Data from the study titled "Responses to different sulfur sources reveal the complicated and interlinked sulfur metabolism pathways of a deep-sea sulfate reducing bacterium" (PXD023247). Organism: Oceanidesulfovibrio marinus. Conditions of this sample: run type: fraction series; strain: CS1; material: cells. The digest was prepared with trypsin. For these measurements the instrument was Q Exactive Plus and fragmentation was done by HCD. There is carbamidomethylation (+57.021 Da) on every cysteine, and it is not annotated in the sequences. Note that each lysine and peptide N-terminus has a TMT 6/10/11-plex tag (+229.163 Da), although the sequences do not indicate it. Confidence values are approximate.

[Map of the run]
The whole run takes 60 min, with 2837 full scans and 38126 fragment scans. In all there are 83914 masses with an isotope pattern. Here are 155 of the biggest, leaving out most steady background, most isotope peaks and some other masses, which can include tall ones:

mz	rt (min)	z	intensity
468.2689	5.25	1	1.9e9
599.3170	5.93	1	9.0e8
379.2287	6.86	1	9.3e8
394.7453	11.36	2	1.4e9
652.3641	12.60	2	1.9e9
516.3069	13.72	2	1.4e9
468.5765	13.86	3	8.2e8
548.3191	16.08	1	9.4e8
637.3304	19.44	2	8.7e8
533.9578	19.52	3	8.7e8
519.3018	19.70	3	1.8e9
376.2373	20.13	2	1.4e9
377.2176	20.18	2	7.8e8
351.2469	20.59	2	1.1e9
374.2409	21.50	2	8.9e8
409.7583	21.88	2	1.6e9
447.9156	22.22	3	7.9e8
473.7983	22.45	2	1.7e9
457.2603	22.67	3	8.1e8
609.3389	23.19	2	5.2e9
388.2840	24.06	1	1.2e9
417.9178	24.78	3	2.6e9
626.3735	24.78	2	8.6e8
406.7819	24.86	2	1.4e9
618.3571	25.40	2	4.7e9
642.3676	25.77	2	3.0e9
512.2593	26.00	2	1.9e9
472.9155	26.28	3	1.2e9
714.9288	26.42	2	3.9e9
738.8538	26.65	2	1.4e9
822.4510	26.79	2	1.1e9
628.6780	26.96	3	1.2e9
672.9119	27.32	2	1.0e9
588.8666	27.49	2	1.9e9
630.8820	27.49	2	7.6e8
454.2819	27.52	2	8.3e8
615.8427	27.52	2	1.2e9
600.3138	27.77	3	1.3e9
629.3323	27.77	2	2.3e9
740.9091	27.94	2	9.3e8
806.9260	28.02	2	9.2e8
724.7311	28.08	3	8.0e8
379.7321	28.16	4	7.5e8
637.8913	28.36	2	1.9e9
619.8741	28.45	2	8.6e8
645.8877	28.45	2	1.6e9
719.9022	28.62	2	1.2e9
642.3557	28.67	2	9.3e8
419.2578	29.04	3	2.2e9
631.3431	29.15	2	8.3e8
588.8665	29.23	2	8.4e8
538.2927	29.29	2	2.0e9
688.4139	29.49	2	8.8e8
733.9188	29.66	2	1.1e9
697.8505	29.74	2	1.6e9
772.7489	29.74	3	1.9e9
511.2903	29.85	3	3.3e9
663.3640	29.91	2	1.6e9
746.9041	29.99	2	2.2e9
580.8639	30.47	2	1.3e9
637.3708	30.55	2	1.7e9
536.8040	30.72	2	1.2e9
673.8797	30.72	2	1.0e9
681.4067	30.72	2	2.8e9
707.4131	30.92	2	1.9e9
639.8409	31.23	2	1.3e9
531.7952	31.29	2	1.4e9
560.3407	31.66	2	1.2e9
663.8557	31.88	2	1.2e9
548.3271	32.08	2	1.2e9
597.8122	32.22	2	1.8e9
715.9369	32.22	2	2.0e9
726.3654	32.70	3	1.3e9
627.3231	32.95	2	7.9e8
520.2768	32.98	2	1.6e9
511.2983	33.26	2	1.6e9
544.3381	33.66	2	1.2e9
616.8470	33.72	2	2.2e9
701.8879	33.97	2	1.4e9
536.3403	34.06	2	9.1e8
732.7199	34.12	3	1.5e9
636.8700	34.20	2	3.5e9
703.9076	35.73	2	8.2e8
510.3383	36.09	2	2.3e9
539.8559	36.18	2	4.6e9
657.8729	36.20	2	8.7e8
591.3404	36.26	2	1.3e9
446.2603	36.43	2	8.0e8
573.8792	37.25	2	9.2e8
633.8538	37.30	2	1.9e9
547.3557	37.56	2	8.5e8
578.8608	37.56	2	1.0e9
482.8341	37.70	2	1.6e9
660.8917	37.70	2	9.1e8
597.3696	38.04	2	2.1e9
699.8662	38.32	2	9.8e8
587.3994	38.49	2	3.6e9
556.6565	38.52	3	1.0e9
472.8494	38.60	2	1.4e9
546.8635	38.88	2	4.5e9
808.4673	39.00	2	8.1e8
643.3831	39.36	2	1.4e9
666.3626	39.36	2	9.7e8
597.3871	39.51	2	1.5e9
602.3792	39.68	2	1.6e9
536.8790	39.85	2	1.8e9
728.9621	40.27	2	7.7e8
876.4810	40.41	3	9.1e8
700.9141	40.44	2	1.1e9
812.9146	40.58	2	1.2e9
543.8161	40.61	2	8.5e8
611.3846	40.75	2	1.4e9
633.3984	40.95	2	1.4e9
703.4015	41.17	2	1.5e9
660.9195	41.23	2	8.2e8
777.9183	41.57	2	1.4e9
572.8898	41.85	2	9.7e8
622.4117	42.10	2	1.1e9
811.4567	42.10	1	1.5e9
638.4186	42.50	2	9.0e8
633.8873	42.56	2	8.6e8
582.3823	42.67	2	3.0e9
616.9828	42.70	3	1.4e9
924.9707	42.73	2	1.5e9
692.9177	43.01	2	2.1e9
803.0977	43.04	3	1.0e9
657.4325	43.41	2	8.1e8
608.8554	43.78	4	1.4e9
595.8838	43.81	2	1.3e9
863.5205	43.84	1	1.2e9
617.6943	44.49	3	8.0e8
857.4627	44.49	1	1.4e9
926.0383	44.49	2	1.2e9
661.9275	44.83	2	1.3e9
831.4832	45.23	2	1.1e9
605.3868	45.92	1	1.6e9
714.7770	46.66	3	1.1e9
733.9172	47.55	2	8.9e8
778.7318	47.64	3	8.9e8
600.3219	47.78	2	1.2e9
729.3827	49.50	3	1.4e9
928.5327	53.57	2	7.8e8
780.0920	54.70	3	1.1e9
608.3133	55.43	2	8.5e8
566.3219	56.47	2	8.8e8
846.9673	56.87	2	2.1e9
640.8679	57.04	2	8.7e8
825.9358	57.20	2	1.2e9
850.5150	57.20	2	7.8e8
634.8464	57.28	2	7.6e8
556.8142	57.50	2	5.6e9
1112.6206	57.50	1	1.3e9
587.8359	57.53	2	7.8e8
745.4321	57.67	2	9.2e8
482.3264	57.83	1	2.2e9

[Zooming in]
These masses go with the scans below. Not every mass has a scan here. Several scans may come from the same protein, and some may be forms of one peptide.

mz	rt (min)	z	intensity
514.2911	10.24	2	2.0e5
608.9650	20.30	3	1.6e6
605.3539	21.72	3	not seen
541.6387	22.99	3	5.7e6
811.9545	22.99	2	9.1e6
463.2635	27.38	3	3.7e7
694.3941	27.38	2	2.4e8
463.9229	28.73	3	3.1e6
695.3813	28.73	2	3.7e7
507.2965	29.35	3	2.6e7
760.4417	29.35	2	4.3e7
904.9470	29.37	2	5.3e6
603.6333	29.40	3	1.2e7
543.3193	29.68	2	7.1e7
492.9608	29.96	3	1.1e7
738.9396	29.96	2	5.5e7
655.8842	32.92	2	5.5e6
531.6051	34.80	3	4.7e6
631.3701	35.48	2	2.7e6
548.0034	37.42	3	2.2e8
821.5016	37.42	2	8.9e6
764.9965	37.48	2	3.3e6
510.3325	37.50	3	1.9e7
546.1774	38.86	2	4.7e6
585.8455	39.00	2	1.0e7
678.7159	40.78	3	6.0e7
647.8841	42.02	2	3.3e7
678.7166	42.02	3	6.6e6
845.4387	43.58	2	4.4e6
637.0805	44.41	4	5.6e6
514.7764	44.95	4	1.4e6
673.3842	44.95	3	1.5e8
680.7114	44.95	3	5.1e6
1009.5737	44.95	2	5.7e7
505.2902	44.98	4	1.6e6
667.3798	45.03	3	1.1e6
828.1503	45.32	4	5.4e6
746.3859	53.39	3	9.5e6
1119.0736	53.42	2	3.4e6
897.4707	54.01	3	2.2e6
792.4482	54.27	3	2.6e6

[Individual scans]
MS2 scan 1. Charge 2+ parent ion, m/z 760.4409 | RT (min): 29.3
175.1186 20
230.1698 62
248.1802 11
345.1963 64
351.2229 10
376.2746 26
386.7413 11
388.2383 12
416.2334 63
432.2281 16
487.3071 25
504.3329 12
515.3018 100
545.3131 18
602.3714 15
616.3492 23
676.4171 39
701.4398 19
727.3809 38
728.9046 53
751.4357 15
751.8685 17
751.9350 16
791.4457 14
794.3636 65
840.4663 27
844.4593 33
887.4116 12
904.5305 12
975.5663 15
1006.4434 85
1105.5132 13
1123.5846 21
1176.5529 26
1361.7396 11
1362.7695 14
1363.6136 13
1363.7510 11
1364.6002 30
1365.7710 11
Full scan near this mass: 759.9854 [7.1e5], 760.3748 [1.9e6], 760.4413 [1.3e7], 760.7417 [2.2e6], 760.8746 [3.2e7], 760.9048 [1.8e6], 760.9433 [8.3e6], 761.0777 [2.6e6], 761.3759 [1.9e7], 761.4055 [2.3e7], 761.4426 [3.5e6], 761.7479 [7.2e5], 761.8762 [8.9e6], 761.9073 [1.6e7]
Fragment annotation: 230.1698: intact tag, 345.1963: b1, 376.2746: y1, 432.2281: b2, 487.3071: y2-NH3, 504.3329: y2, 545.3131: b3, 616.3492: b4, 676.4171: y4, 751.4357: precursor-H2O++, 751.9350: precursor-H2O++ iso1, 791.4457: y5, 844.4593: b6, 904.5305: y6, 975.5663: y7
Peptide: DSLALDTAQK (near certain, 99%)

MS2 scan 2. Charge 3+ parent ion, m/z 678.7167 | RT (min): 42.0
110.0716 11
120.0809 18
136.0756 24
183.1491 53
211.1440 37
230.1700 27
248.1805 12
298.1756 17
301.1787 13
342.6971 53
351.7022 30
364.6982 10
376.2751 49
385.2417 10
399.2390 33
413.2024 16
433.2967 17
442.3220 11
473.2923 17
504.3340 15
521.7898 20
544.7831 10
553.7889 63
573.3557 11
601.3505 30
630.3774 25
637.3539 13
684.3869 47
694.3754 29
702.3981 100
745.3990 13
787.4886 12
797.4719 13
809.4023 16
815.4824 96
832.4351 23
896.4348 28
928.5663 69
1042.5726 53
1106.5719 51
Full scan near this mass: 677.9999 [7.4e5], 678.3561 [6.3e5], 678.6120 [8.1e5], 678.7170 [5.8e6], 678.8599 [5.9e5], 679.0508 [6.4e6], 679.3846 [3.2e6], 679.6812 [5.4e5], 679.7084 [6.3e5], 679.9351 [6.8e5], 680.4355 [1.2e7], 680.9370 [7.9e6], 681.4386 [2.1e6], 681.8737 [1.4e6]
Fragment annotation: 183.1491: internal IP-CO, 211.1440: internal IP, 230.1700: intact tag, 298.1756: internal PLS, 376.2751: y1, 413.2024: internal PLSD, 473.2923: b3, 521.7898: y9-CH4SO++, 544.7831: y9-H2O++, 553.7889: y9++, 573.3557: a4, 601.3505: b4, 630.3774: y5-CH4SO, 637.3539: y4, 684.3869: b5-H2O, 694.3754: y5, 702.3981: b5, 745.3990: y6-CH4SO, 787.4886: a6, 797.4719: b6-H2O, 809.4023: y6, 815.4824: b6, 832.4351: y7-CH4SO, 896.4348: y7, 928.5663: b7, 1042.5726: y9-CH4SO, 1106.5719: y9
Peptide: GSVQTIIPLSDGGGM(+15.99)K (near certain, 99%)

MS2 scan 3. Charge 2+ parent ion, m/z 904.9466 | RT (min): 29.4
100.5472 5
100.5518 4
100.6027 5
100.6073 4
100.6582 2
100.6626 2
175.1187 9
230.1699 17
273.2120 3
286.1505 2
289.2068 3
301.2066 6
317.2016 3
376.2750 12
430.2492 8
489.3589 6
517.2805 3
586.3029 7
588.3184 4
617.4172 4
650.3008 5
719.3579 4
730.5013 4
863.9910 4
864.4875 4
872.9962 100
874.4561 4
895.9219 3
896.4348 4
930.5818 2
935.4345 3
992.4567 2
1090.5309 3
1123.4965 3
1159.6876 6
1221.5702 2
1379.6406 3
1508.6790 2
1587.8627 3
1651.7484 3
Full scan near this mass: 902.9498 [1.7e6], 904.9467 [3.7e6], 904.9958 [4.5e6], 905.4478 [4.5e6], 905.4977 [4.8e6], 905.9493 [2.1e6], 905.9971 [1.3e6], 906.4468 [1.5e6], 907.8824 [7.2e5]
Fragment annotation: 175.1187: y1, 230.1699: intact tag, 273.2120: a1, 286.1505: y2-NH3, 301.2066: b1, 430.2492: b2, 517.2805: b3, 588.3184: b4, 719.3579: b5, 874.4561: y8, 896.4348: precursor-NH3++, 935.4345: b7, 992.4567: b8, 1090.5309: y10, 1123.4965: b9, 1221.5702: y11, 1379.6406: y13, 1508.6790: y14
Peptide: AESAMSEGMLQAAQR (near certain, 99%)

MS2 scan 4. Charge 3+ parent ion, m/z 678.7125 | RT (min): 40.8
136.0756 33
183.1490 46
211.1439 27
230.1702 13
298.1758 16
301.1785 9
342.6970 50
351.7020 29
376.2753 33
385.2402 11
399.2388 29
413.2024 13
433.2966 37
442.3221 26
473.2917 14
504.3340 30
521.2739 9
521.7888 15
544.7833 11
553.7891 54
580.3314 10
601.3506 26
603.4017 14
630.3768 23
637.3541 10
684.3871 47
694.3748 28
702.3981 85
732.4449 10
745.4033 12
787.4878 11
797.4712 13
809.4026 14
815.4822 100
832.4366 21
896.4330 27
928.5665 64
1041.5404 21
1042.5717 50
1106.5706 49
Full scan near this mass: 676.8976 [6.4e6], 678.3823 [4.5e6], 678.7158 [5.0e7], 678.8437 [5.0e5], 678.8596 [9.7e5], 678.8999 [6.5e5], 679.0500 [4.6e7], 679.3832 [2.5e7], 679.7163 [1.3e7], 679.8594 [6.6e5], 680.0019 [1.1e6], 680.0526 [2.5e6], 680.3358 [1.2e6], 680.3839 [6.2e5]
The same precursor as scan 2. The peaks in common include that scan's b7, y1, y4, y5, y6, y7, y9 and y9++.
Fragment annotation: 183.1490: internal IP-CO, 211.1439: internal IP, 230.1702: intact tag, 298.1758: internal PLS, 376.2753: y1, 413.2024: internal PLSD, 473.2917: b3, 521.7888: y9-CH4SO++, 544.7833: y9-H2O++, 553.7891: y9++, 580.3314: y3, 601.3506: b4, 630.3768: y5-CH4SO, 637.3541: y4, 684.3871: b5-H2O, 694.3748: y5, 702.3981: b5, 745.4033: y6-CH4SO, 787.4878: a6, 797.4712: b6-H2O, 809.4026: y6, 815.4822: b6, 832.4366: y7-CH4SO, 896.4330: y7, 928.5665: b7, 1042.5717: y9-CH4SO, 1106.5706: y9
Peptide: GSVQTIIPLSDGGGM(+15.99)K (very likely, 90%)

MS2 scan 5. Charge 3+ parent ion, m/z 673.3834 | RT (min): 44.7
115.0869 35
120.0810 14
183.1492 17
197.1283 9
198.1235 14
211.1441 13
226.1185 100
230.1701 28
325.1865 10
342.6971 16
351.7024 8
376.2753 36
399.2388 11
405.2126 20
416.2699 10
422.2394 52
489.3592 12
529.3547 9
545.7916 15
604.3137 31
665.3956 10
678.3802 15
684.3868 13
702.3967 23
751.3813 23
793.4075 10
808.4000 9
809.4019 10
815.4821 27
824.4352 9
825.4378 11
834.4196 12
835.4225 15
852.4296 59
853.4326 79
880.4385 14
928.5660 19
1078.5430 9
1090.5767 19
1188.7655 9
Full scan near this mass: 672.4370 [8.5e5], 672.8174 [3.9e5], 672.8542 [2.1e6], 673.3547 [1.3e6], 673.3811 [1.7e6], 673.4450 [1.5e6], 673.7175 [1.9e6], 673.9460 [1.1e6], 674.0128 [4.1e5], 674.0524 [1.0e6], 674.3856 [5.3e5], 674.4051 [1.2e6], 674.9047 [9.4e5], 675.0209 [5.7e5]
Relative to scan 4, this peptide measures about 15.99 Da lighter. Recurring here: that scan's b5, b6, b7 and y1. Moved by the same mass, divided by the ion's charge: scan 4's y5 to 678.3802, y6 to 793.4075, y7 to 880.4385, y9 to 1090.5767, y9++ to 545.7916.
Fragment annotation: 230.1701: intact tag, 376.2753: y1, 545.7916: y9++, 678.3802: y5, 684.3868: b5-H2O, 702.3967: b5, 793.4075: y6, 815.4821: b6, 880.4385: y7, 928.5660: b7, 1090.5767: y9
Peptide: GSVQTIIPLSDGGGMK (very likely, 90%)

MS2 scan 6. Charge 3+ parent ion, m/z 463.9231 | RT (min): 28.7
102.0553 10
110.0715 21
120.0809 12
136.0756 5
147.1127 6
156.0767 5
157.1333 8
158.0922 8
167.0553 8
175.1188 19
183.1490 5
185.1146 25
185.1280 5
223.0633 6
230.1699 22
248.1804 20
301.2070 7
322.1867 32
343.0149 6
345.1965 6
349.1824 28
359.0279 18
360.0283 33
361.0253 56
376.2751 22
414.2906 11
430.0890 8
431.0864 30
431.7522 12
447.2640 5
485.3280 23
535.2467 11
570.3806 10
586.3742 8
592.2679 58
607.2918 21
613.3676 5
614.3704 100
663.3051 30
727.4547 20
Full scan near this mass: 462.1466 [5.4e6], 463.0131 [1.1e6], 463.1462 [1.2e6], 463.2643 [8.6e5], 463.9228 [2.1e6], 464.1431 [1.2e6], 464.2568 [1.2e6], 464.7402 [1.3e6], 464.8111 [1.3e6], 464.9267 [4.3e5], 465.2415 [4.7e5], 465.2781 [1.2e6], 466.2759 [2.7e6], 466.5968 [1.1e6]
Fragment annotation: 102.0553: imm(E), 157.1333: internal LA-CO, 158.0922: y1-NH3, 175.1188: y1, 185.1280: internal LA, 230.1699: intact tag, 301.2070: b1, 349.1824: y3, 414.2906: b2, 485.3280: b3, 535.2467: y5, 586.3742: a4, 592.2679: y6, 614.3704: b4, 663.3051: y7, 727.4547: b5
Peptide: ALAEIAGADSSR (near certain, 99%)

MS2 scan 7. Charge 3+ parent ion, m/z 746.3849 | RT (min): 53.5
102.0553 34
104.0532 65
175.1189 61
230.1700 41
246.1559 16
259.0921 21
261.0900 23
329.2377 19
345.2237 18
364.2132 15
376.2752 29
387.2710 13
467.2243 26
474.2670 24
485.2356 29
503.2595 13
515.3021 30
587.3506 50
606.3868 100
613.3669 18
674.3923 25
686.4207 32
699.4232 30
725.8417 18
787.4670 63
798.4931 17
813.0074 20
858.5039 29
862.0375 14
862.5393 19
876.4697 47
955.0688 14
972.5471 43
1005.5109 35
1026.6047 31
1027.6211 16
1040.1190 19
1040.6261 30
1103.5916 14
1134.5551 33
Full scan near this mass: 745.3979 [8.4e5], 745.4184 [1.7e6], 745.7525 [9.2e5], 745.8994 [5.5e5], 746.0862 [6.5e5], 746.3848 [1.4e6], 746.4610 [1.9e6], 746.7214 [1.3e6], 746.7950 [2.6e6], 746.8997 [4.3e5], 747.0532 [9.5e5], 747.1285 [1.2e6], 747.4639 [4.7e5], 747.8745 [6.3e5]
Fragment annotation: 102.0553: imm(E), 104.0532: imm(M), 175.1189: y1, 230.1700: intact tag, 246.1559: y2, 259.0921: internal EE, 261.0900: internal ME, 345.2237: y3, 474.2670: y4, 587.3506: y5, 674.3923: b4, 686.4207: y6, 787.4670: y7, 858.5039: y8, 876.4697: b6, 972.5471: y9, 1005.5109: b7, 1103.5916: y10, 1134.5551: b8
Peptide: IETTAMEEMNATVLEVAR (near certain, 99%)
Likely also present: VADLAVLDLAGKPELVR (3+), giving 387.2710: y3, 515.3021: b3, 613.3669: y5, 699.4232: b5, 798.4931: b6, 1026.6047: b8

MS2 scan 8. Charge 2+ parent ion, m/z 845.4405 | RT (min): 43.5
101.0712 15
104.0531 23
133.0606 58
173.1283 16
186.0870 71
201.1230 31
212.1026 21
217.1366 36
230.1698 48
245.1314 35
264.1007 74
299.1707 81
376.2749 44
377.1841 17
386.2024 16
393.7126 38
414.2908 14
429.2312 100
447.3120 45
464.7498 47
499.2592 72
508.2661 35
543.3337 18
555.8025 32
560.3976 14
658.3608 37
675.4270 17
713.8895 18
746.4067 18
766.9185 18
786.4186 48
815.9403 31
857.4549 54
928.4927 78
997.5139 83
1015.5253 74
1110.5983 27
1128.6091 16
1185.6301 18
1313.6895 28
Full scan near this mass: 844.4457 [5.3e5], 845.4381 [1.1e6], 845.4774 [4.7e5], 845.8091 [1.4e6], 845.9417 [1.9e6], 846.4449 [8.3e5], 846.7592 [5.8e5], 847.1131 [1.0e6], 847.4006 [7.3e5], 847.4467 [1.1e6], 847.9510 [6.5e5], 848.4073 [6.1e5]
Fragment annotation: 101.0712: imm(Q), 104.0531: imm(M), 133.0606: y1, 173.1283: internal SI-CO, 186.0870: internal GQ, 201.1230: internal SI, 217.1366: internal IM-CO, 230.1698: intact tag, 245.1314: internal IM, 264.1007: y2, 299.1707: internal IGQ, 377.1841: y3, 386.2024: internal SIGQ, 414.2908: b2, 543.3337: b3, 658.3608: b4, 786.4186: b5, 857.4549: b6, 928.4927: b7, 997.5139: b8-H2O, 1015.5253: b8, 1110.5983: b9-H2O, 1128.6091: b9, 1185.6301: b10, 1313.6895: b11
Peptide: ALEDQAASIGQIMN (near certain, 99%)

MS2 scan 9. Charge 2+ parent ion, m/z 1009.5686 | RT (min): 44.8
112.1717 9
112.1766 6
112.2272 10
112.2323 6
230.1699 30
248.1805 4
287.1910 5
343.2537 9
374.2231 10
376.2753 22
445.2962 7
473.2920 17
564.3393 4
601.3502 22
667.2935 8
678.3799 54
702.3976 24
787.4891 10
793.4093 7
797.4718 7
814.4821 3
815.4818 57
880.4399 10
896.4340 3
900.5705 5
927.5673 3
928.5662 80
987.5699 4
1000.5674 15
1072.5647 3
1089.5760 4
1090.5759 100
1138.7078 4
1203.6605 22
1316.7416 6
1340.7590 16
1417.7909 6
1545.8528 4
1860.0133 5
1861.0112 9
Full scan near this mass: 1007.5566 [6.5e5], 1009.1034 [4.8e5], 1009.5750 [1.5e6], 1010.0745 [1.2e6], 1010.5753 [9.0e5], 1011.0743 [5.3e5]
Same neutral mass as scan 5, at another charge and at about the same time. Recurring here: scan 5's b5, b6, b7, y1, y5, y6, y7 and y9.
Fragment annotation: 230.1699: intact tag, 287.1910: b1, 374.2231: b2, 376.2753: y1, 445.2962: a3, 473.2920: b3, 564.3393: y3, 601.3502: b4, 678.3799: y5, 702.3976: b5, 787.4891: a6, 793.4093: y6, 797.4718: b6-H2O, 815.4818: b6, 880.4399: y7, 900.5705: a7, 928.5662: b7, 1000.5674: precursor-H2O++, 1072.5647: y9-H2O, 1090.5759: y9, 1138.7078: b9, 1203.6605: y10, 1316.7416: y11, 1340.7590: b11, 1417.7909: y12, 1545.8528: y13
Peptide: GSVQTIIPLSDGGGMK (near certain, 99%)

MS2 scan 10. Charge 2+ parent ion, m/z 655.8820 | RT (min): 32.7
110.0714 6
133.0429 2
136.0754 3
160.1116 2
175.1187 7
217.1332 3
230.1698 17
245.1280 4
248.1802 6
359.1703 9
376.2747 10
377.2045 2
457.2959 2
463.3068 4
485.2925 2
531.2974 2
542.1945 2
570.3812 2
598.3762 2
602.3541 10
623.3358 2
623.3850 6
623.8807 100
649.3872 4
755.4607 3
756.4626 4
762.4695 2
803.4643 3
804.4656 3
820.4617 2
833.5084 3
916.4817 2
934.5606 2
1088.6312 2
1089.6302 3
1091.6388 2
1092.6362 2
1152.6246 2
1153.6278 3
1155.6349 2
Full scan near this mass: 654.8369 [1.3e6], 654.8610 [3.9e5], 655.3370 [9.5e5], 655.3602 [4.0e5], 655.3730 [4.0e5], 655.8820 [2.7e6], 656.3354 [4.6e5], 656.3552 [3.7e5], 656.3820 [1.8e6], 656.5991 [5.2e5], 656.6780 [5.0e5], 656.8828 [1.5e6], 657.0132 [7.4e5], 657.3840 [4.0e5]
Fragment annotation: 230.1698: intact tag, 376.2747: y1, 377.2045: b1, 463.3068: y2, 485.2925: b3-CH4SO, 598.3762: b4-CH4SO, 623.8807: precursor-CH4SO++, 649.3872: y3, 762.4695: y4, 833.5084: y5, 934.5606: y6
Peptide: M(+15.99)TALWSK (very likely, 90%)

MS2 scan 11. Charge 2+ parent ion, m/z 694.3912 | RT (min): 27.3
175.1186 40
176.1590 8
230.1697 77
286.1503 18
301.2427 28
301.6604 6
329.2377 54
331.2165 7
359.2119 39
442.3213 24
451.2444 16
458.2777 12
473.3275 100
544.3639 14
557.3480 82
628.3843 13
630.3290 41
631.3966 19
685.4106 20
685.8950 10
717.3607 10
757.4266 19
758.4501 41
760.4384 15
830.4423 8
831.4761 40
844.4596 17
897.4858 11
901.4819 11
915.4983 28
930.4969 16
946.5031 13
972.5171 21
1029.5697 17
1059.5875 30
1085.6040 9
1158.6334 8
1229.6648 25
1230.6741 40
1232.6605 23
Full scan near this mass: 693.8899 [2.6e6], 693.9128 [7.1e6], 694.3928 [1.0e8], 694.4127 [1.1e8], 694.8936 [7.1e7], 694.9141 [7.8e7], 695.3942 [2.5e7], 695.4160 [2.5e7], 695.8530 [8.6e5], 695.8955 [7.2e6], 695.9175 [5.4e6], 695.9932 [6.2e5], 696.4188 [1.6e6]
Fragment annotation: 175.1186: y1, 230.1697: intact tag, 286.1503: y2-NH3, 331.2165: a1, 359.2119: b1, 458.2777: b2, 630.3290: b4, 717.3607: b5, 758.4501: y7, 830.4423: b6, 901.4819: b7, 930.4969: y9, 972.5171: b8, 1029.5697: y10, 1085.6040: b9
Peptide: EVGDSIAAIQR (near certain, 99%)
Likely also present: VLDAESAPK (2+), giving 442.3213: b2, 473.3275: y2, 544.3639: y3, 557.3480: b3, 628.3843: b4, 631.3966: y4, 757.4266: b5, 760.4384: y5, 831.4761: y6, 844.4596: b6, 915.4983: b7, 946.5031: y7, 1059.5875: y8

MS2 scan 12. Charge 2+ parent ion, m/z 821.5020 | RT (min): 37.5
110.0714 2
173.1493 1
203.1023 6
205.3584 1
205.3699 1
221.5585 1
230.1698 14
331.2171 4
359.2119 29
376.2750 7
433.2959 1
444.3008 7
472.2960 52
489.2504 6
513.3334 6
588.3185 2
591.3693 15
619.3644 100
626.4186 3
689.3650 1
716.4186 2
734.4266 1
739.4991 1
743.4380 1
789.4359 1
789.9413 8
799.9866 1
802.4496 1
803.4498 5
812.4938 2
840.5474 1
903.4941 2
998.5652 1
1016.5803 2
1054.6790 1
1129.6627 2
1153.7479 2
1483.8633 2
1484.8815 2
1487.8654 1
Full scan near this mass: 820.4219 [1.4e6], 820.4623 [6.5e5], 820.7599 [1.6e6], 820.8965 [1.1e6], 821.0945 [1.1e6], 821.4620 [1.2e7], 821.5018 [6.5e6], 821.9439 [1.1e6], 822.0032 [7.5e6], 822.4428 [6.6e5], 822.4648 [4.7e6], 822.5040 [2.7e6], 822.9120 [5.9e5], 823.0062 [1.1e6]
Fragment annotation: 110.0714: imm(H), 230.1698: intact tag, 376.2750: y1, 489.2504: b3, 513.3334: y2, 588.3185: b4, 626.4186: y3, 689.3650: b5, 739.4991: y4, 802.4496: b6, 812.4938: precursor-H2O++, 840.5474: y5, 903.4941: b7, 998.5652: b8-H2O, 1016.5803: b8, 1054.6790: y7, 1129.6627: b9, 1153.7479: y8
Peptide: GSDVTLTILHK (very likely, 90%)

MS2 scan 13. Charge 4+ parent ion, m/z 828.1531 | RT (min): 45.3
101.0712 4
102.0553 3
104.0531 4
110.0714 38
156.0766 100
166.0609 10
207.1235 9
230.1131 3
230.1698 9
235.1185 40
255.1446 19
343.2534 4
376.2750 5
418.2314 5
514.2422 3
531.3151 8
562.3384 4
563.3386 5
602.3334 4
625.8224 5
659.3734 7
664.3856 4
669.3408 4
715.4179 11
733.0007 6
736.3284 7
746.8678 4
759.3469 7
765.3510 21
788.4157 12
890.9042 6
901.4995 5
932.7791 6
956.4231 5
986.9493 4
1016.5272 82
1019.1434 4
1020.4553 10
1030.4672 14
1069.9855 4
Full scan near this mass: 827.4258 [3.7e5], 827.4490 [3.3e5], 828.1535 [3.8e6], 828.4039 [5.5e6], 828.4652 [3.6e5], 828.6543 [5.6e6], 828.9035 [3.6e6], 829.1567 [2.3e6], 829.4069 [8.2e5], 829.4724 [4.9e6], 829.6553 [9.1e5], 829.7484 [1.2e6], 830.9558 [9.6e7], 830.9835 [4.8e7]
Fragment annotation: 101.0712: imm(Q), 102.0553: imm(E), 104.0531: imm(M), 110.0714: imm(H), 156.0766: y1, 207.1235: internal PH-CO, 230.1698: intact tag, 235.1185: internal PH, 255.1446: y2, 418.2314: b2, 514.2422: y4, 531.3151: b3, 602.3334: internal DKE, 625.8224: b9++, 659.3734: b4, 669.3408: b10++, 733.0007: y16+++, 746.8678: y10++, 765.3510: y17+++, 788.4157: b5, 901.4995: b6, 932.7791: b20+++, 986.9493: y14++, 1016.5272: b7, 1019.1434: b22+++, 1030.4672: y15++
Peptide: GMLQELDPHSAYMDKEEFSEMQVH (very likely, 90%)

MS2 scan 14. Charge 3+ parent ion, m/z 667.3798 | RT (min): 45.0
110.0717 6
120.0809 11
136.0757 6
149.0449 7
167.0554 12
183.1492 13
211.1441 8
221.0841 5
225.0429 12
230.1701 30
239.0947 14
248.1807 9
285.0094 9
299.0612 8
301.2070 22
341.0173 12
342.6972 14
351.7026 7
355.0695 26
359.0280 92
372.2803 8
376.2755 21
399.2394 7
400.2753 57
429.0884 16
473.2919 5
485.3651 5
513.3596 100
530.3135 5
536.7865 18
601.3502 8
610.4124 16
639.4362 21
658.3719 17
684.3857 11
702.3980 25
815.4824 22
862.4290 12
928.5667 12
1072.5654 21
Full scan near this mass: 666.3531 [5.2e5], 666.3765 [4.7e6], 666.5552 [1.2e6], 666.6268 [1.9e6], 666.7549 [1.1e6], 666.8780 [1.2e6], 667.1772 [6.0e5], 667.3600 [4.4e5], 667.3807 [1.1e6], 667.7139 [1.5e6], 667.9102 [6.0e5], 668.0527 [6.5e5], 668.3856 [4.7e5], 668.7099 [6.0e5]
Fragment annotation: 230.1701: intact tag, 376.2755: y1, 473.2919: b3, 536.7865: y9++, 601.3502: b4, 684.3857: b5-H2O, 702.3980: b5, 815.4824: b6, 862.4290: y7, 928.5667: b7, 1072.5654: y9
Peptide: GSVQTIIPLS(-18.01)DGGGMK (long shot, 20%) / GSVQTIIPLSD(-18.01)GGGMK (long shot, 20%)
Positional isomers that this scan does not fully resolve.

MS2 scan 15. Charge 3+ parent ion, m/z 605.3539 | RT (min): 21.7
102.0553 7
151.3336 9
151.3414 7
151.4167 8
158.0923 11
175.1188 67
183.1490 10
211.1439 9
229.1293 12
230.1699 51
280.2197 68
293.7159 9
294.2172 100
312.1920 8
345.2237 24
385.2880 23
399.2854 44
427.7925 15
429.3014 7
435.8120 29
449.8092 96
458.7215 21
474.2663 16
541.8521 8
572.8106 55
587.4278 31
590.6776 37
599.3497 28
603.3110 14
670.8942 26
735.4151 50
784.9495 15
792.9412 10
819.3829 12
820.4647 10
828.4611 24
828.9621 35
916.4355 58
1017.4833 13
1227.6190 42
Fragment annotation: 102.0553: imm(E), 158.0923: y1-NH3, 175.1188: y1, 183.1490: internal PL-CO, 211.1439: internal PL, 229.1293: y2-NH3, 230.1699: intact tag, 294.2172: b1++, 312.1920: internal PLT, 345.2237: y3, 399.2854: b3++, 449.8092: b4++, 458.7215: y8++, 474.2663: y4, 541.8521: b6++, 587.4278: b1, 599.3497: precursor-H2O+++, 603.3110: y5, 670.8942: b8++, 735.4151: b9++, 784.9495: b10++, 819.3829: y7, 820.4647: b11++, 916.4355: y8, 1017.4833: y9, 1227.6190: y11
Peptide: KPLTPSEEEVAR (near certain, 99%)

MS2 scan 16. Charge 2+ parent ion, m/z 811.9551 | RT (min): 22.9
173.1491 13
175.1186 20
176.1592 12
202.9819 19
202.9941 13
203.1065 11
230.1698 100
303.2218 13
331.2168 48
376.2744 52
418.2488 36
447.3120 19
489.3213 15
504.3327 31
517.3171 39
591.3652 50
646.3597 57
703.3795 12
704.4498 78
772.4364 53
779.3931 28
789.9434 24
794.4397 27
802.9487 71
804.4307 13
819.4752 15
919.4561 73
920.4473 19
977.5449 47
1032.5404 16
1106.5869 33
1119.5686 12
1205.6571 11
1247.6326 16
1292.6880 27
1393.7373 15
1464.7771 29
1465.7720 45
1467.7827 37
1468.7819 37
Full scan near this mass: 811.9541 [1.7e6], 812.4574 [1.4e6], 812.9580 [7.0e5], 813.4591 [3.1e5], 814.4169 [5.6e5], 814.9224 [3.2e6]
Fragment annotation: 230.1698: intact tag, 303.2218: a1, 331.2168: b1, 376.2744: y1, 418.2488: b2, 447.3120: y2, 489.3213: a3, 504.3327: y3, 517.3171: b3, 591.3652: y4, 646.3597: b4, 703.3795: b5, 704.4498: y5, 802.9487: precursor-H2O++, 804.4307: b6, 819.4752: y6, 919.4561: b7, 977.5449: y8, 1032.5404: b8, 1106.5869: y9, 1119.5686: b9, 1205.6571: y10, 1247.6326: b11, 1292.6880: y11
Peptide: TSVEGTDISGAK (near certain, 99%)

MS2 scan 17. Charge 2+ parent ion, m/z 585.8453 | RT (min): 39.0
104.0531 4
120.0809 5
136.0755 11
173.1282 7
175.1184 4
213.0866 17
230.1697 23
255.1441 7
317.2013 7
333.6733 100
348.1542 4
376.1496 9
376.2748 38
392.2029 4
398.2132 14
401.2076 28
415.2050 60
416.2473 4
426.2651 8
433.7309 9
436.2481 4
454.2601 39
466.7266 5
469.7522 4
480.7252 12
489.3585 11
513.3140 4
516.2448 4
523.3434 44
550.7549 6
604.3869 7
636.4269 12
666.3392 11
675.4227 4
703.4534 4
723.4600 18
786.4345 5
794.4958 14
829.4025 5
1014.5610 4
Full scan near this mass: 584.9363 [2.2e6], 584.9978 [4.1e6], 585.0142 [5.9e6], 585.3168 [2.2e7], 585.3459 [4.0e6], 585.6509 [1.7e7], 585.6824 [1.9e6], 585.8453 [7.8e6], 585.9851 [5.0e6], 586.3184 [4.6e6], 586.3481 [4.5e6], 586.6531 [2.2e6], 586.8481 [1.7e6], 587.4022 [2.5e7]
Fragment annotation: 175.1184: y1, 230.1697: intact tag, 255.1441: y2-NH3, 416.2473: b1, 513.3140: y5, 786.4345: b5
Peptide: WIEGALPR (very likely, 90%)
Likely also present: SHPDYMASLFK (3+), giving 376.2748: y1, 454.2601: b2, 523.3434: y2, 636.4269: y3, 666.3392: b4, 723.4600: y4, 794.4958: y5, 829.4025: b5

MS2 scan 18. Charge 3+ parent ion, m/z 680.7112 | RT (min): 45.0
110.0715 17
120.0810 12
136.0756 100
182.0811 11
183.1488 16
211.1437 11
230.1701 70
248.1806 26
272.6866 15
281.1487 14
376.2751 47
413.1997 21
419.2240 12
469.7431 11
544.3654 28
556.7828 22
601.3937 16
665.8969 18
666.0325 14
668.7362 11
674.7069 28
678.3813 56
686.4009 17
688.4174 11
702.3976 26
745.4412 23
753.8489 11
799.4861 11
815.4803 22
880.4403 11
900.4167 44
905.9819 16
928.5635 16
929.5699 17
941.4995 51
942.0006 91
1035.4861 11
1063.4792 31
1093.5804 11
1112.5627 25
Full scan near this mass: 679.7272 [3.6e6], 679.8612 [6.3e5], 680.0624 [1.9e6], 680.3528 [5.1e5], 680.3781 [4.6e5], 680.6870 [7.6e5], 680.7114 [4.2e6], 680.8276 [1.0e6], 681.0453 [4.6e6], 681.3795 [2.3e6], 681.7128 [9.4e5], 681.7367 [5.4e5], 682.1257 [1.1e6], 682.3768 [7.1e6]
Fragment annotation: 230.1701: intact tag, 376.2751: y1, 556.7828: y9++, 674.7069: precursor-H2O+++, 678.3813: y5, 702.3976: b5, 815.4803: b6, 928.5635: b7, 929.5699: b7 iso1, 1112.5627: y9
Peptide: GSVQTIIPLSDGGGMK with a sodium ion in place of a proton (+21.982 Da) (unlocalised) (toss-up, 40%)

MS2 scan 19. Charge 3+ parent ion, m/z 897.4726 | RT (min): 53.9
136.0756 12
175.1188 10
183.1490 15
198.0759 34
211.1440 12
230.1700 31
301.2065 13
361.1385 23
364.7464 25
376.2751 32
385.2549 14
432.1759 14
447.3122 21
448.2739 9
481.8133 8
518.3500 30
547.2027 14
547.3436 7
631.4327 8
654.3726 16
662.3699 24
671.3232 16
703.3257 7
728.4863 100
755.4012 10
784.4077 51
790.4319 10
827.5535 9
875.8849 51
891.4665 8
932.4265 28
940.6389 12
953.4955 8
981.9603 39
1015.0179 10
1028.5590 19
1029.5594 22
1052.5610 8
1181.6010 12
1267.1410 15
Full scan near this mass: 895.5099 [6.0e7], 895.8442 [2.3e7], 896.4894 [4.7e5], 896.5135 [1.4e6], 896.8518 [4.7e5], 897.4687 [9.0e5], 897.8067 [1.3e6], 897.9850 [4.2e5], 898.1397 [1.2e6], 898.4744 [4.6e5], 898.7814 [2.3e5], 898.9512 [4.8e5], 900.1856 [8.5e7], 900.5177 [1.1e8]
Fragment annotation: -
Peptide: no reliable match

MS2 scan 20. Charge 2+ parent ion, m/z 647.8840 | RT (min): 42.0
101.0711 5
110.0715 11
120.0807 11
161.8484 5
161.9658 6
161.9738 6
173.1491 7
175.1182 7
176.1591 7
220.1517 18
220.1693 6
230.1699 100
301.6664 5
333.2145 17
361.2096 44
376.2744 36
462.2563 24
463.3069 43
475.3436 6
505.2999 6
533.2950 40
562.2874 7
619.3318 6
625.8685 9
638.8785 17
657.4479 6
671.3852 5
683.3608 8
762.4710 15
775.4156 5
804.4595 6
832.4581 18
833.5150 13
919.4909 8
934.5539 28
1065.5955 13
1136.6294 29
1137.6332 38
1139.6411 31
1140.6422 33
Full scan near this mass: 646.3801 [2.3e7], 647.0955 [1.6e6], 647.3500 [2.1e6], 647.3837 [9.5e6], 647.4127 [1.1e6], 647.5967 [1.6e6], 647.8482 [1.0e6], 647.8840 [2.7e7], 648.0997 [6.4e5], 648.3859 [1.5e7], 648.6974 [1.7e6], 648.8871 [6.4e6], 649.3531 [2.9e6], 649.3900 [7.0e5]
Compared with scan 10, this peptide measures about 16.00 Da lighter. The peaks in common include that scan's y1, y2, y4, y5 and y6. Shifted by that mass: that scan's b1 to 361.2096.
Fragment annotation: 230.1699: intact tag, 333.2145: a1, 361.2096: b1, 376.2744: y1, 462.2563: b2, 463.3069: y2, 505.2999: a3, 533.2950: b3, 638.8785: precursor-H2O++, 762.4710: y4, 804.4595: a5, 832.4581: b5, 833.5150: y5, 919.4909: b6, 934.5539: y6
Peptide: MTALWSK (near certain, 98%)

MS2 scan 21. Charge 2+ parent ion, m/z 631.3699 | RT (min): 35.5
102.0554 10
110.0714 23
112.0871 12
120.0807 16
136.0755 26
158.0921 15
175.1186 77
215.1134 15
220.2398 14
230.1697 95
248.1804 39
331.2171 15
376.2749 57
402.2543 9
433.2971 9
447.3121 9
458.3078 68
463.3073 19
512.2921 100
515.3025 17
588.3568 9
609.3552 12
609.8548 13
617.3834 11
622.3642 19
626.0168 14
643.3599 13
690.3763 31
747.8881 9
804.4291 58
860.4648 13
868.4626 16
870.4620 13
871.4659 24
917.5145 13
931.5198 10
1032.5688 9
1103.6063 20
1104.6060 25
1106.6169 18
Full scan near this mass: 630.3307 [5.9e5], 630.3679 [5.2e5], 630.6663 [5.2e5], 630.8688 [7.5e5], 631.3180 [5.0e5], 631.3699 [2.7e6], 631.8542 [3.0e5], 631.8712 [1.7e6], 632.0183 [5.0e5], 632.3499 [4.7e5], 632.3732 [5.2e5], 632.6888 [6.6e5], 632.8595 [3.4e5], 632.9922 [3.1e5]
Fragment annotation: 112.0871: imm(R-NH3), 158.0921: y1-NH3, 175.1186: y1, 215.1134: y2-NH3, 230.1697: intact tag, 331.2171: b1, 402.2543: b2, 458.3078: y4, 588.3568: b4, 622.3642: precursor-H2O++, 804.4291: b6, 917.5145: b7, 931.5198: y9
Peptide: TASVTDILGR (near certain, 99%)

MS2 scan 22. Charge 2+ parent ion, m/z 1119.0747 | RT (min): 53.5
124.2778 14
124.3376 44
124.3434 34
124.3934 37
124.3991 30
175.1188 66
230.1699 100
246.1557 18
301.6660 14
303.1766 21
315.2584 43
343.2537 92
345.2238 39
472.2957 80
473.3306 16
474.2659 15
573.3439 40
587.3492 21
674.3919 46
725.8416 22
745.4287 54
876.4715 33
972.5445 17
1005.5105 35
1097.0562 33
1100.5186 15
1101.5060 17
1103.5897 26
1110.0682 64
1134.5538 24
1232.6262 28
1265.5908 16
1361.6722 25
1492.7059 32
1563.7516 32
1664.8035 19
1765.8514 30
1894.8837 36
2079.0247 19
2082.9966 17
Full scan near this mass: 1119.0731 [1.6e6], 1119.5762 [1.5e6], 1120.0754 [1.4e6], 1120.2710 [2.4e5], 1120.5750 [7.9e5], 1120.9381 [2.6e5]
The same neutral mass as scan 7, in a different charge state and at about the same time. The peaks in common include scan 7's b8, y1, y2, y3, y4, y5, y9 and y10.
Fragment annotation: 175.1188: y1, 230.1699: intact tag, 246.1557: y2, 315.2584: a1, 343.2537: b1, 345.2238: y3, 472.2957: b2, 474.2659: y4, 573.3439: b3, 587.3492: y5, 674.3919: b4, 745.4287: b5, 876.4715: b6, 972.5445: y9, 1005.5105: b7, 1103.5897: y10, 1110.0682: precursor-H2O++, 1134.5538: b8, 1232.6262: y11, 1265.5908: b9, 1361.6722: y12, 1492.7059: y13, 1563.7516: y14, 1664.8035: y15, 1765.8514: y16, 1894.8837: y17
Peptide: IETTAMEEMNATVLEVAR (near certain, 99%)

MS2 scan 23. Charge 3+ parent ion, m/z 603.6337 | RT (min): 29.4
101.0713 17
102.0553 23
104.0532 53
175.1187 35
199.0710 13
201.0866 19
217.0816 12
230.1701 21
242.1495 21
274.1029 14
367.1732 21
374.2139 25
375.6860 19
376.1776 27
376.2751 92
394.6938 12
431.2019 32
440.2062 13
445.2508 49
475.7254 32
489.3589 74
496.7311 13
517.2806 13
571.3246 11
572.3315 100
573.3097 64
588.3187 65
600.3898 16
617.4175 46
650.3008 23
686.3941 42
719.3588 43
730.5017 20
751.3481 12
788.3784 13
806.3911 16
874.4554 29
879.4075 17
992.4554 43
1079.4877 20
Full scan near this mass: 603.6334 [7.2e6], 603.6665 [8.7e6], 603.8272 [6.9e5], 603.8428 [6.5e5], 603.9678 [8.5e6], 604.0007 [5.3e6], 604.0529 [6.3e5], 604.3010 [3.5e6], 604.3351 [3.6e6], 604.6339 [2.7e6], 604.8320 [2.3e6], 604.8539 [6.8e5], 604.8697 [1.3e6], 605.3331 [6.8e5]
The same neutral mass as scan 3, at another charge and at about the same time. Shared peaks include scan 3's b3, b4, b5, b8, y1 and y8.
Fragment annotation: 101.0713: imm(Q), 102.0553: imm(E), 104.0532: imm(M), 175.1187: y1, 230.1701: intact tag, 274.1029: internal SEG, 374.2139: y3, 445.2508: y4, 517.2806: b3, 573.3097: y5, 588.3187: b4, 686.3941: y6, 719.3588: b5, 788.3784: b6-H2O, 806.3911: b6, 874.4554: y8, 992.4554: b8
Peptide: AESAMSEGMLQAAQR (near certain, 99%)

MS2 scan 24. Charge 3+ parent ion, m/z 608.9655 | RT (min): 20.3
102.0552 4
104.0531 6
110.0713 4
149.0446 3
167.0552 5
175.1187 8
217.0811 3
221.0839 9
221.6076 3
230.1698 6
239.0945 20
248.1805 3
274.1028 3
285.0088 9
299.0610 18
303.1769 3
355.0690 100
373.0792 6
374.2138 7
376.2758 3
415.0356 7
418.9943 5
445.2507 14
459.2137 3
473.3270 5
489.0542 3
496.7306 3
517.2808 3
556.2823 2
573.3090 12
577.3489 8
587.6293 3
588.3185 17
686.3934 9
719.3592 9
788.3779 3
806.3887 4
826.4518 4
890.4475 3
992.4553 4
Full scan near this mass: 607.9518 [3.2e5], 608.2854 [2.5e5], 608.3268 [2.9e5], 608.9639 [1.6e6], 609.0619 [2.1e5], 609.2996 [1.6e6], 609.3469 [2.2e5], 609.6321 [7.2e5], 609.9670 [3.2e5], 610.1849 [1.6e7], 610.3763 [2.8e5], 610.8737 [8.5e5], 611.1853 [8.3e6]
Against scan 23, this peptide measures about 16.00 Da heavier. Shared peaks include that scan's b5, b6, b8, y1, y3, y4, y5 and y6. Moved by the same mass: scan 23's y8 to 890.4475.
Fragment annotation: 102.0552: imm(E), 104.0531: imm(M), 175.1187: y1, 230.1698: intact tag, 274.1028: internal SEG, 303.1769: y2, 374.2138: y3, 445.2507: y4, 517.2808: b3, 556.2823: y5-NH3, 573.3090: y5, 587.6293: precursor-CH4SO+++, 588.3185: b4, 686.3934: y6, 719.3592: b5, 788.3779: b6-H2O, 806.3887: b6, 826.4518: y8-CH4SO, 890.4475: y8, 992.4553: b8
Peptide: AESAMSEGM(+15.99)LQAAQR (near certain, 99%)

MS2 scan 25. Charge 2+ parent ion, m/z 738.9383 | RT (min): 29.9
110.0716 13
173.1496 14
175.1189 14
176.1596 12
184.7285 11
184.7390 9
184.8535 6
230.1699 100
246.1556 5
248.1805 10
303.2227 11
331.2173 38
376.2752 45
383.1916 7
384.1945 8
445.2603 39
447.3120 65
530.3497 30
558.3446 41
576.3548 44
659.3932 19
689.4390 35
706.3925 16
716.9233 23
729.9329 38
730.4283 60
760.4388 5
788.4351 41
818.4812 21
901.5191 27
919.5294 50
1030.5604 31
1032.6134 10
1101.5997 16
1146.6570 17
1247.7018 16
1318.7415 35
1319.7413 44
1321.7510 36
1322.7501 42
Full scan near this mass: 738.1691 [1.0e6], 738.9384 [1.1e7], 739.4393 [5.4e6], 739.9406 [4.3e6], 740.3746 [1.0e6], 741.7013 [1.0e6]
Fragment annotation: 230.1699: intact tag, 303.2227: a1, 331.2173: b1, 376.2752: y1, 445.2603: b2, 447.3120: y2, 530.3497: a3, 558.3446: b3, 576.3548: y3, 659.3932: b4, 689.4390: y4, 729.9329: precursor-H2O++, 730.4283: precursor-NH3++, 760.4388: a5, 788.4351: b5, 818.4812: y5, 901.5191: b6, 919.5294: y6, 1030.5604: b7, 1032.6134: y7, 1101.5997: b8, 1146.6570: y8
Peptide: TNITEIEAK (near certain, 99%)

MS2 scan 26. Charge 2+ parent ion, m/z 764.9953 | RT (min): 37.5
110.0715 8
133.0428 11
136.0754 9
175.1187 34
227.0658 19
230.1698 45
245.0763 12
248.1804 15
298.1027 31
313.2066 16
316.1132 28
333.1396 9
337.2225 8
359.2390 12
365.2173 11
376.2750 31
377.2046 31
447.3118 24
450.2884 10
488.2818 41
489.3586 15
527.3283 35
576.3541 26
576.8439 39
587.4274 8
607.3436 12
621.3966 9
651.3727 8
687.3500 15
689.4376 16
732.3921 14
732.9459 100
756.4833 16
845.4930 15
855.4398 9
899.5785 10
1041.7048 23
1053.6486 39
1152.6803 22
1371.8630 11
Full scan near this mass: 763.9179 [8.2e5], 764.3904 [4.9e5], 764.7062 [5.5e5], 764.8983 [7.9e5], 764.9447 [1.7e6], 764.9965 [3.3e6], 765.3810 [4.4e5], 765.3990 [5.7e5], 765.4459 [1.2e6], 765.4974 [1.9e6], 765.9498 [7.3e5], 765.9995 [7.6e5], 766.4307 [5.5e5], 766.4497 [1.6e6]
Fragment annotation: 175.1187: y1, 230.1698: intact tag, 359.2390: y3, 488.2818: y4, 587.4274: b1, 621.3966: b7++, 756.4833: precursor-NH3++, 1041.7048: b5
Peptide: KLLLDEAIR (near certain, 99%)

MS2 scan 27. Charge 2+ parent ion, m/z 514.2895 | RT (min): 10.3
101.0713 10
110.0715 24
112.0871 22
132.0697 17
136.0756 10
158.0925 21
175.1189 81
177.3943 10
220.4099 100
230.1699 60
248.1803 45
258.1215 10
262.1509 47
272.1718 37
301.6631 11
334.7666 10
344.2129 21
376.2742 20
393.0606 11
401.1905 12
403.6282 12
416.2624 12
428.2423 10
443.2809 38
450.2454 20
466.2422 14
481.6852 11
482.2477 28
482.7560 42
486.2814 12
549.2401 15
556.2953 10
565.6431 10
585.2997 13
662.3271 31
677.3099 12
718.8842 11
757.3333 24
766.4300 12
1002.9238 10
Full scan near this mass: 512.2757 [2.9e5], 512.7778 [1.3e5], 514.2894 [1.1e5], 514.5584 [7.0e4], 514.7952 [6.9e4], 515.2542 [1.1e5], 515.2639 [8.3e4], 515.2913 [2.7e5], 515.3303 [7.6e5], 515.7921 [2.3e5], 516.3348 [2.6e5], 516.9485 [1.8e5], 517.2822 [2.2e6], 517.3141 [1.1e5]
Fragment annotation: 112.0871: imm(R-NH3), 158.0925: y1-NH3, 175.1189: y1, 230.1699: intact tag, 262.1509: y2, 344.2129: b1, 443.2809: b2, 585.2997: y5, 766.4300: b5
Peptide: NVPPESR (very likely, 95%)

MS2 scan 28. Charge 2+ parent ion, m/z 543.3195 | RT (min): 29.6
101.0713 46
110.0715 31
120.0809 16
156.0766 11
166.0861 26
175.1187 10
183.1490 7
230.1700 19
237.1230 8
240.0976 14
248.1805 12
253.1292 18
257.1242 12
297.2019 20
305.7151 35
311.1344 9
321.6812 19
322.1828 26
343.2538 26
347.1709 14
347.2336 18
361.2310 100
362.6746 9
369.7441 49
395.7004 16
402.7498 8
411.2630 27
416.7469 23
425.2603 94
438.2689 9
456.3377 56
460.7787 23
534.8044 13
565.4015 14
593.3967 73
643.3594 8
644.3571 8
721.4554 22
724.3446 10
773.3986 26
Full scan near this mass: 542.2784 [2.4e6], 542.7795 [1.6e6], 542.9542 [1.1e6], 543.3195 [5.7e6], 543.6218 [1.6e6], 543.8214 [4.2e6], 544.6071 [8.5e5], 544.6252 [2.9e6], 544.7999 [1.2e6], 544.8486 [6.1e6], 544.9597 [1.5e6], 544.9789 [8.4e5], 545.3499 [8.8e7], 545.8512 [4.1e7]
Fragment annotation: 101.0713: imm(Q), 110.0715: imm(H), 120.0809: imm(F), 166.0861: y1, 230.1700: intact tag, 237.1230: y2, 257.1242: internal QQ, 343.2538: b1, 347.1709: y3-H2O, 361.2310: b4++, 416.7469: b5-NH3++, 425.2603: b5++, 456.3377: b2, 460.7787: b6++, 534.8044: precursor-NH3++, 565.4015: a3, 593.3967: b3, 721.4554: b4
Peptide: LIHQQAF (near certain, 98%)

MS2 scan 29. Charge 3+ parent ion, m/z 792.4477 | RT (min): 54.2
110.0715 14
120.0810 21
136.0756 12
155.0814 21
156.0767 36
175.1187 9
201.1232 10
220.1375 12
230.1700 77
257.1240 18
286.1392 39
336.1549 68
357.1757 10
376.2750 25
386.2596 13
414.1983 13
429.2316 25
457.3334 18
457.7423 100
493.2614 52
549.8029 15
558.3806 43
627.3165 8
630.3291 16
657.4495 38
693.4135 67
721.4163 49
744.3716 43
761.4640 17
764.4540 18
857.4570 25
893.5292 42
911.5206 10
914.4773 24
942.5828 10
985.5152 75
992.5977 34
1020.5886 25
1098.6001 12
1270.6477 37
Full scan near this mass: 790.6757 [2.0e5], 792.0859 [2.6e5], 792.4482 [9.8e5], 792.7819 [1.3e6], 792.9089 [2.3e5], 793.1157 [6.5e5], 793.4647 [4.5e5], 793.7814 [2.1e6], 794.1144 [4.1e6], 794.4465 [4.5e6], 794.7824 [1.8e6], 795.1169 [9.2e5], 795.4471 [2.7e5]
Fragment annotation: 136.0756: imm(Y), 230.1700: intact tag, 286.1392: internal LGD, 336.1549: y3, 357.1757: internal ALGD, 429.2316: internal DIVT, 558.3806: internal TVK, 630.3291: b4, 657.4495: internal VTVK, 693.4135: y4, 744.3716: b5, 857.4570: b6, 893.5292: y6, 914.4773: b7, 985.5152: b8, 992.5977: y7, 1020.5886: b16++, 1098.6001: b9, 1270.6477: b11
Peptide: ADVDNLGALGDIVTVKPGY (near certain, 99%)

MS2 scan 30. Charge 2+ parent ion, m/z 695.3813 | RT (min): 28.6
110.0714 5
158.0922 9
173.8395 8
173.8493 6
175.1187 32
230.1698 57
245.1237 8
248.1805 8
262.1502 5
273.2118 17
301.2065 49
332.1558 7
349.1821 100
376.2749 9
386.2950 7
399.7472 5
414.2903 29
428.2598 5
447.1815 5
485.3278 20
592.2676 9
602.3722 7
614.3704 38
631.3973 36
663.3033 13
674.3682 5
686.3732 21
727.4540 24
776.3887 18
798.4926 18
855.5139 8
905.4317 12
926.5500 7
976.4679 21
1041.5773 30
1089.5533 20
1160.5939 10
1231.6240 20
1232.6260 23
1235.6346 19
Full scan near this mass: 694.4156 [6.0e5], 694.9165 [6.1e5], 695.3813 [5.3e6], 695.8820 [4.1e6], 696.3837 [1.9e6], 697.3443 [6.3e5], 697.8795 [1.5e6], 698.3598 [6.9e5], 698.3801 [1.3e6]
Same neutral mass as scan 6, in a different charge state and at about the same time. The peaks in common include scan 6's b2, b3, b4, b5, y1, y3, y6 and y7.
Fragment annotation: 158.0922: y1-NH3, 175.1187: y1, 230.1698: intact tag, 245.1237: y2-NH3, 262.1502: y2, 273.2118: a1, 301.2065: b1, 332.1558: y7++, 349.1821: y3, 386.2950: a2, 414.2903: b2, 447.1815: y4-NH3, 485.3278: b3, 592.2676: y6, 614.3704: b4, 663.3033: y7, 686.3732: precursor-H2O++, 727.4540: b5, 776.3887: y8, 798.4926: b6, 855.5139: b7, 905.4317: y9, 926.5500: b8, 976.4679: y10, 1041.5773: b9, 1089.5533: y11
Peptide: ALAEIAGADSSR (near certain, 99%)

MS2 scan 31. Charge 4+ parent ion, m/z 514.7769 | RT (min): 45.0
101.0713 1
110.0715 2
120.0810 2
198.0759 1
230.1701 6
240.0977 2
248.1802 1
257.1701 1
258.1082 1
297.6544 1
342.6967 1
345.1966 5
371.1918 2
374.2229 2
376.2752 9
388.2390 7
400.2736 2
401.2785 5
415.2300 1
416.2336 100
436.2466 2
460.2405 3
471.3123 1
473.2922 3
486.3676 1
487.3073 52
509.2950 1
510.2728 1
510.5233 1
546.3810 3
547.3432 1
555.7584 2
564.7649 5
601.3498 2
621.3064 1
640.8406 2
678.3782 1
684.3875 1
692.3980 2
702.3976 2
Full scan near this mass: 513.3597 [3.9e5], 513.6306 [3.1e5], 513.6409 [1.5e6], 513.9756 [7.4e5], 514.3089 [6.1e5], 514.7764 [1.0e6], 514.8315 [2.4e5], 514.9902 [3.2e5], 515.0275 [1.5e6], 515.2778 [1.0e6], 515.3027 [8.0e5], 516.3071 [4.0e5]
Fragment annotation: 101.0713: imm(Q), 230.1701: intact tag, 374.2229: b2, 376.2752: y1, 473.2922: b3, 510.2728: precursor-H2O++++, 510.5233: precursor-NH3++++, 555.7584: y9-H2O++, 564.7649: y9++, 601.3498: b4, 621.3064: y10++, 678.3782: y5, 684.3875: b5-H2O, 702.3976: b5
Peptide: GSVQTIIPLSDGGGMK with a calcium ion in place of two protons (+37.947 Da); the site is not settled (toss-up, 40%)

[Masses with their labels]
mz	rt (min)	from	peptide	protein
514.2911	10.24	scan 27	NVPPESR	HAMP domain-containing protein (A0ABX6NID9)
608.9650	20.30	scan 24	AESAMSEGM(+15.99)LQAAQR	HAMP domain-containing protein (A0ABX6NID9)
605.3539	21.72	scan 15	KPLTPSEEEVAR	rsmH
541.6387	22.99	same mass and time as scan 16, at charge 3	TSVEGTDISGAK	HAMP domain-containing protein (A0ABX6NID9)
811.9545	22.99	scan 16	TSVEGTDISGAK	HAMP domain-containing protein (A0ABX6NID9)
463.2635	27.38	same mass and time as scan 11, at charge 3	EVGDSIAAIQR	HAMP domain-containing protein (A0ABX6NID9)
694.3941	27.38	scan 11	EVGDSIAAIQR	HAMP domain-containing protein (A0ABX6NID9)
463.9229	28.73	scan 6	ALAEIAGADSSR	5'-deoxynucleotidase (A0A6P1ZMX5)
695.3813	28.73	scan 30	ALAEIAGADSSR	5'-deoxynucleotidase (A0A6P1ZMX5)
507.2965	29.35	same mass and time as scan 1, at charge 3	DSLALDTAQK	rsmH
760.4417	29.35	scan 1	DSLALDTAQK	rsmH
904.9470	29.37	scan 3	AESAMSEGMLQAAQR	HAMP domain-containing protein (A0ABX6NID9)
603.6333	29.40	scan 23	AESAMSEGMLQAAQR	HAMP domain-containing protein (A0ABX6NID9)
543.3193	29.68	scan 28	LIHQQAF	Methyl-accepting transducer domain-containing protein (A0ABX6NE01)
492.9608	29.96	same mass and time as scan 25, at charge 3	TNITEIEAK	HAMP domain-containing protein (A0ABX6NID9)
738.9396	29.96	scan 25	TNITEIEAK	HAMP domain-containing protein (A0ABX6NID9)
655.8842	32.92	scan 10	M(+15.99)TALWSK	Methyl-accepting transducer domain-containing protein (A0ABX6NE01)
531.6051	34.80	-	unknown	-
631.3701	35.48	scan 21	TASVTDILGR	Methyl-accepting transducer domain-containing protein (A0ABX6NE01)
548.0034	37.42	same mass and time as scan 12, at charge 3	GSDVTLTILHK	S41 family peptidase (A0ABX6NFZ7)
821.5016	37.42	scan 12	GSDVTLTILHK	S41 family peptidase (A0ABX6NFZ7)
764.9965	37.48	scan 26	KLLLDEAIR	rplI
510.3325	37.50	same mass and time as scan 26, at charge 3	KLLLDEAIR	rplI
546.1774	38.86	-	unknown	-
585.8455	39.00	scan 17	WIEGALPR	5'-deoxynucleotidase (A0A6P1ZMX5)
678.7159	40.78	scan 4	GSVQTIIPLSDGGGM(+15.99)K	S41 family peptidase (A0ABX6NFZ7)
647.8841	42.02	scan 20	MTALWSK	Methyl-accepting transducer domain-containing protein (A0ABX6NE01)
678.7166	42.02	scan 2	GSVQTIIPLSDGGGM(+15.99)K	S41 family peptidase (A0ABX6NFZ7)
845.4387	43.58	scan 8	ALEDQAASIGQIMN	HAMP domain-containing protein (A0ABX6NID9)
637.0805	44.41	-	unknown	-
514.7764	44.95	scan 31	GSVQTIIPLSDGGGMK with a calcium ion in place of two protons (+37.947 Da); the site is not settled (only a guess)	S41 family peptidase (A0ABX6NFZ7), if the peptide is right
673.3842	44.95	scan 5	GSVQTIIPLSDGGGMK	S41 family peptidase (A0ABX6NFZ7)
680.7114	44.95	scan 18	GSVQTIIPLSDGGGMK, carrying a sodium ion in place of a proton (+21.982 Da) at an undetermined site (only a guess)	S41 family peptidase (A0ABX6NFZ7), if the peptide is right
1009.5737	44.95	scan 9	GSVQTIIPLSDGGGMK	S41 family peptidase (A0ABX6NFZ7)
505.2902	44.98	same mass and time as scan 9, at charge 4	GSVQTIIPLSDGGGMK	S41 family peptidase (A0ABX6NFZ7)
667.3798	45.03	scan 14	GSVQTIIPLS(-18.01)DGGGMK (only a guess)	S41 family peptidase (A0ABX6NFZ7), if the peptide is right
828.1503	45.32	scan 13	GMLQELDPHSAYMDKEEFSEMQVH	S41 family peptidase (A0ABX6NFZ7)
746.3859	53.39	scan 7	IETTAMEEMNATVLEVAR	HAMP domain-containing protein (A0ABX6NID9)
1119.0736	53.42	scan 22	IETTAMEEMNATVLEVAR	HAMP domain-containing protein (A0ABX6NID9)
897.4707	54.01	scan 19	unknown	-
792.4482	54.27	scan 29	ADVDNLGALGDIVTVKPGY	rplI

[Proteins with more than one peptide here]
- Scans 1 and 15: 2 peptides of Ribosomal RNA small subunit methyltransferase H (rsmH, A0ABX6NKR9). These scans cover residues 68-77 and 300-311 of its 330 residues.
- Scans 2, 4, 5, 9, 12 and 13: 3 peptides of S41 family peptidase (E8L03_06145, A0ABX6NFZ7). These scans cover residues 62-85, 151-161 and 313-328 of its 419 residues. Scans 14, 18 and 31 may belong here too.
- Scans 3, 7, 8, 11, 16, 22, 23, 24, 25 and 27: 7 peptides of HAMP domain-containing protein (E8L03_10725, A0ABX6NID9). These scans cover residues 73-79, 115-126, 277-285, 310-324, 357-374, 420-433 and 483-493 of its 602 residues.
- Scans 6, 17 and 30: 2 peptides of 5'-deoxynucleotidase (DQK91_00185, A0A6P1ZMX5). These scans cover residues 59-70 and 161-168 of its 208 residues.
- Scans 10, 20, 21 and 28: 3 peptides of Methyl-accepting transducer domain-containing protein (E8L03_04810, A0ABX6NE01). These scans cover residues 90-96, 439-448 and 569-575 of its 606 residues.
- Scans 26 and 29: 2 peptides of Large ribosomal subunit protein bL9 (rplI, A0ABX6NK14). These scans cover residues 7-25 and 117-125 of its 216 residues.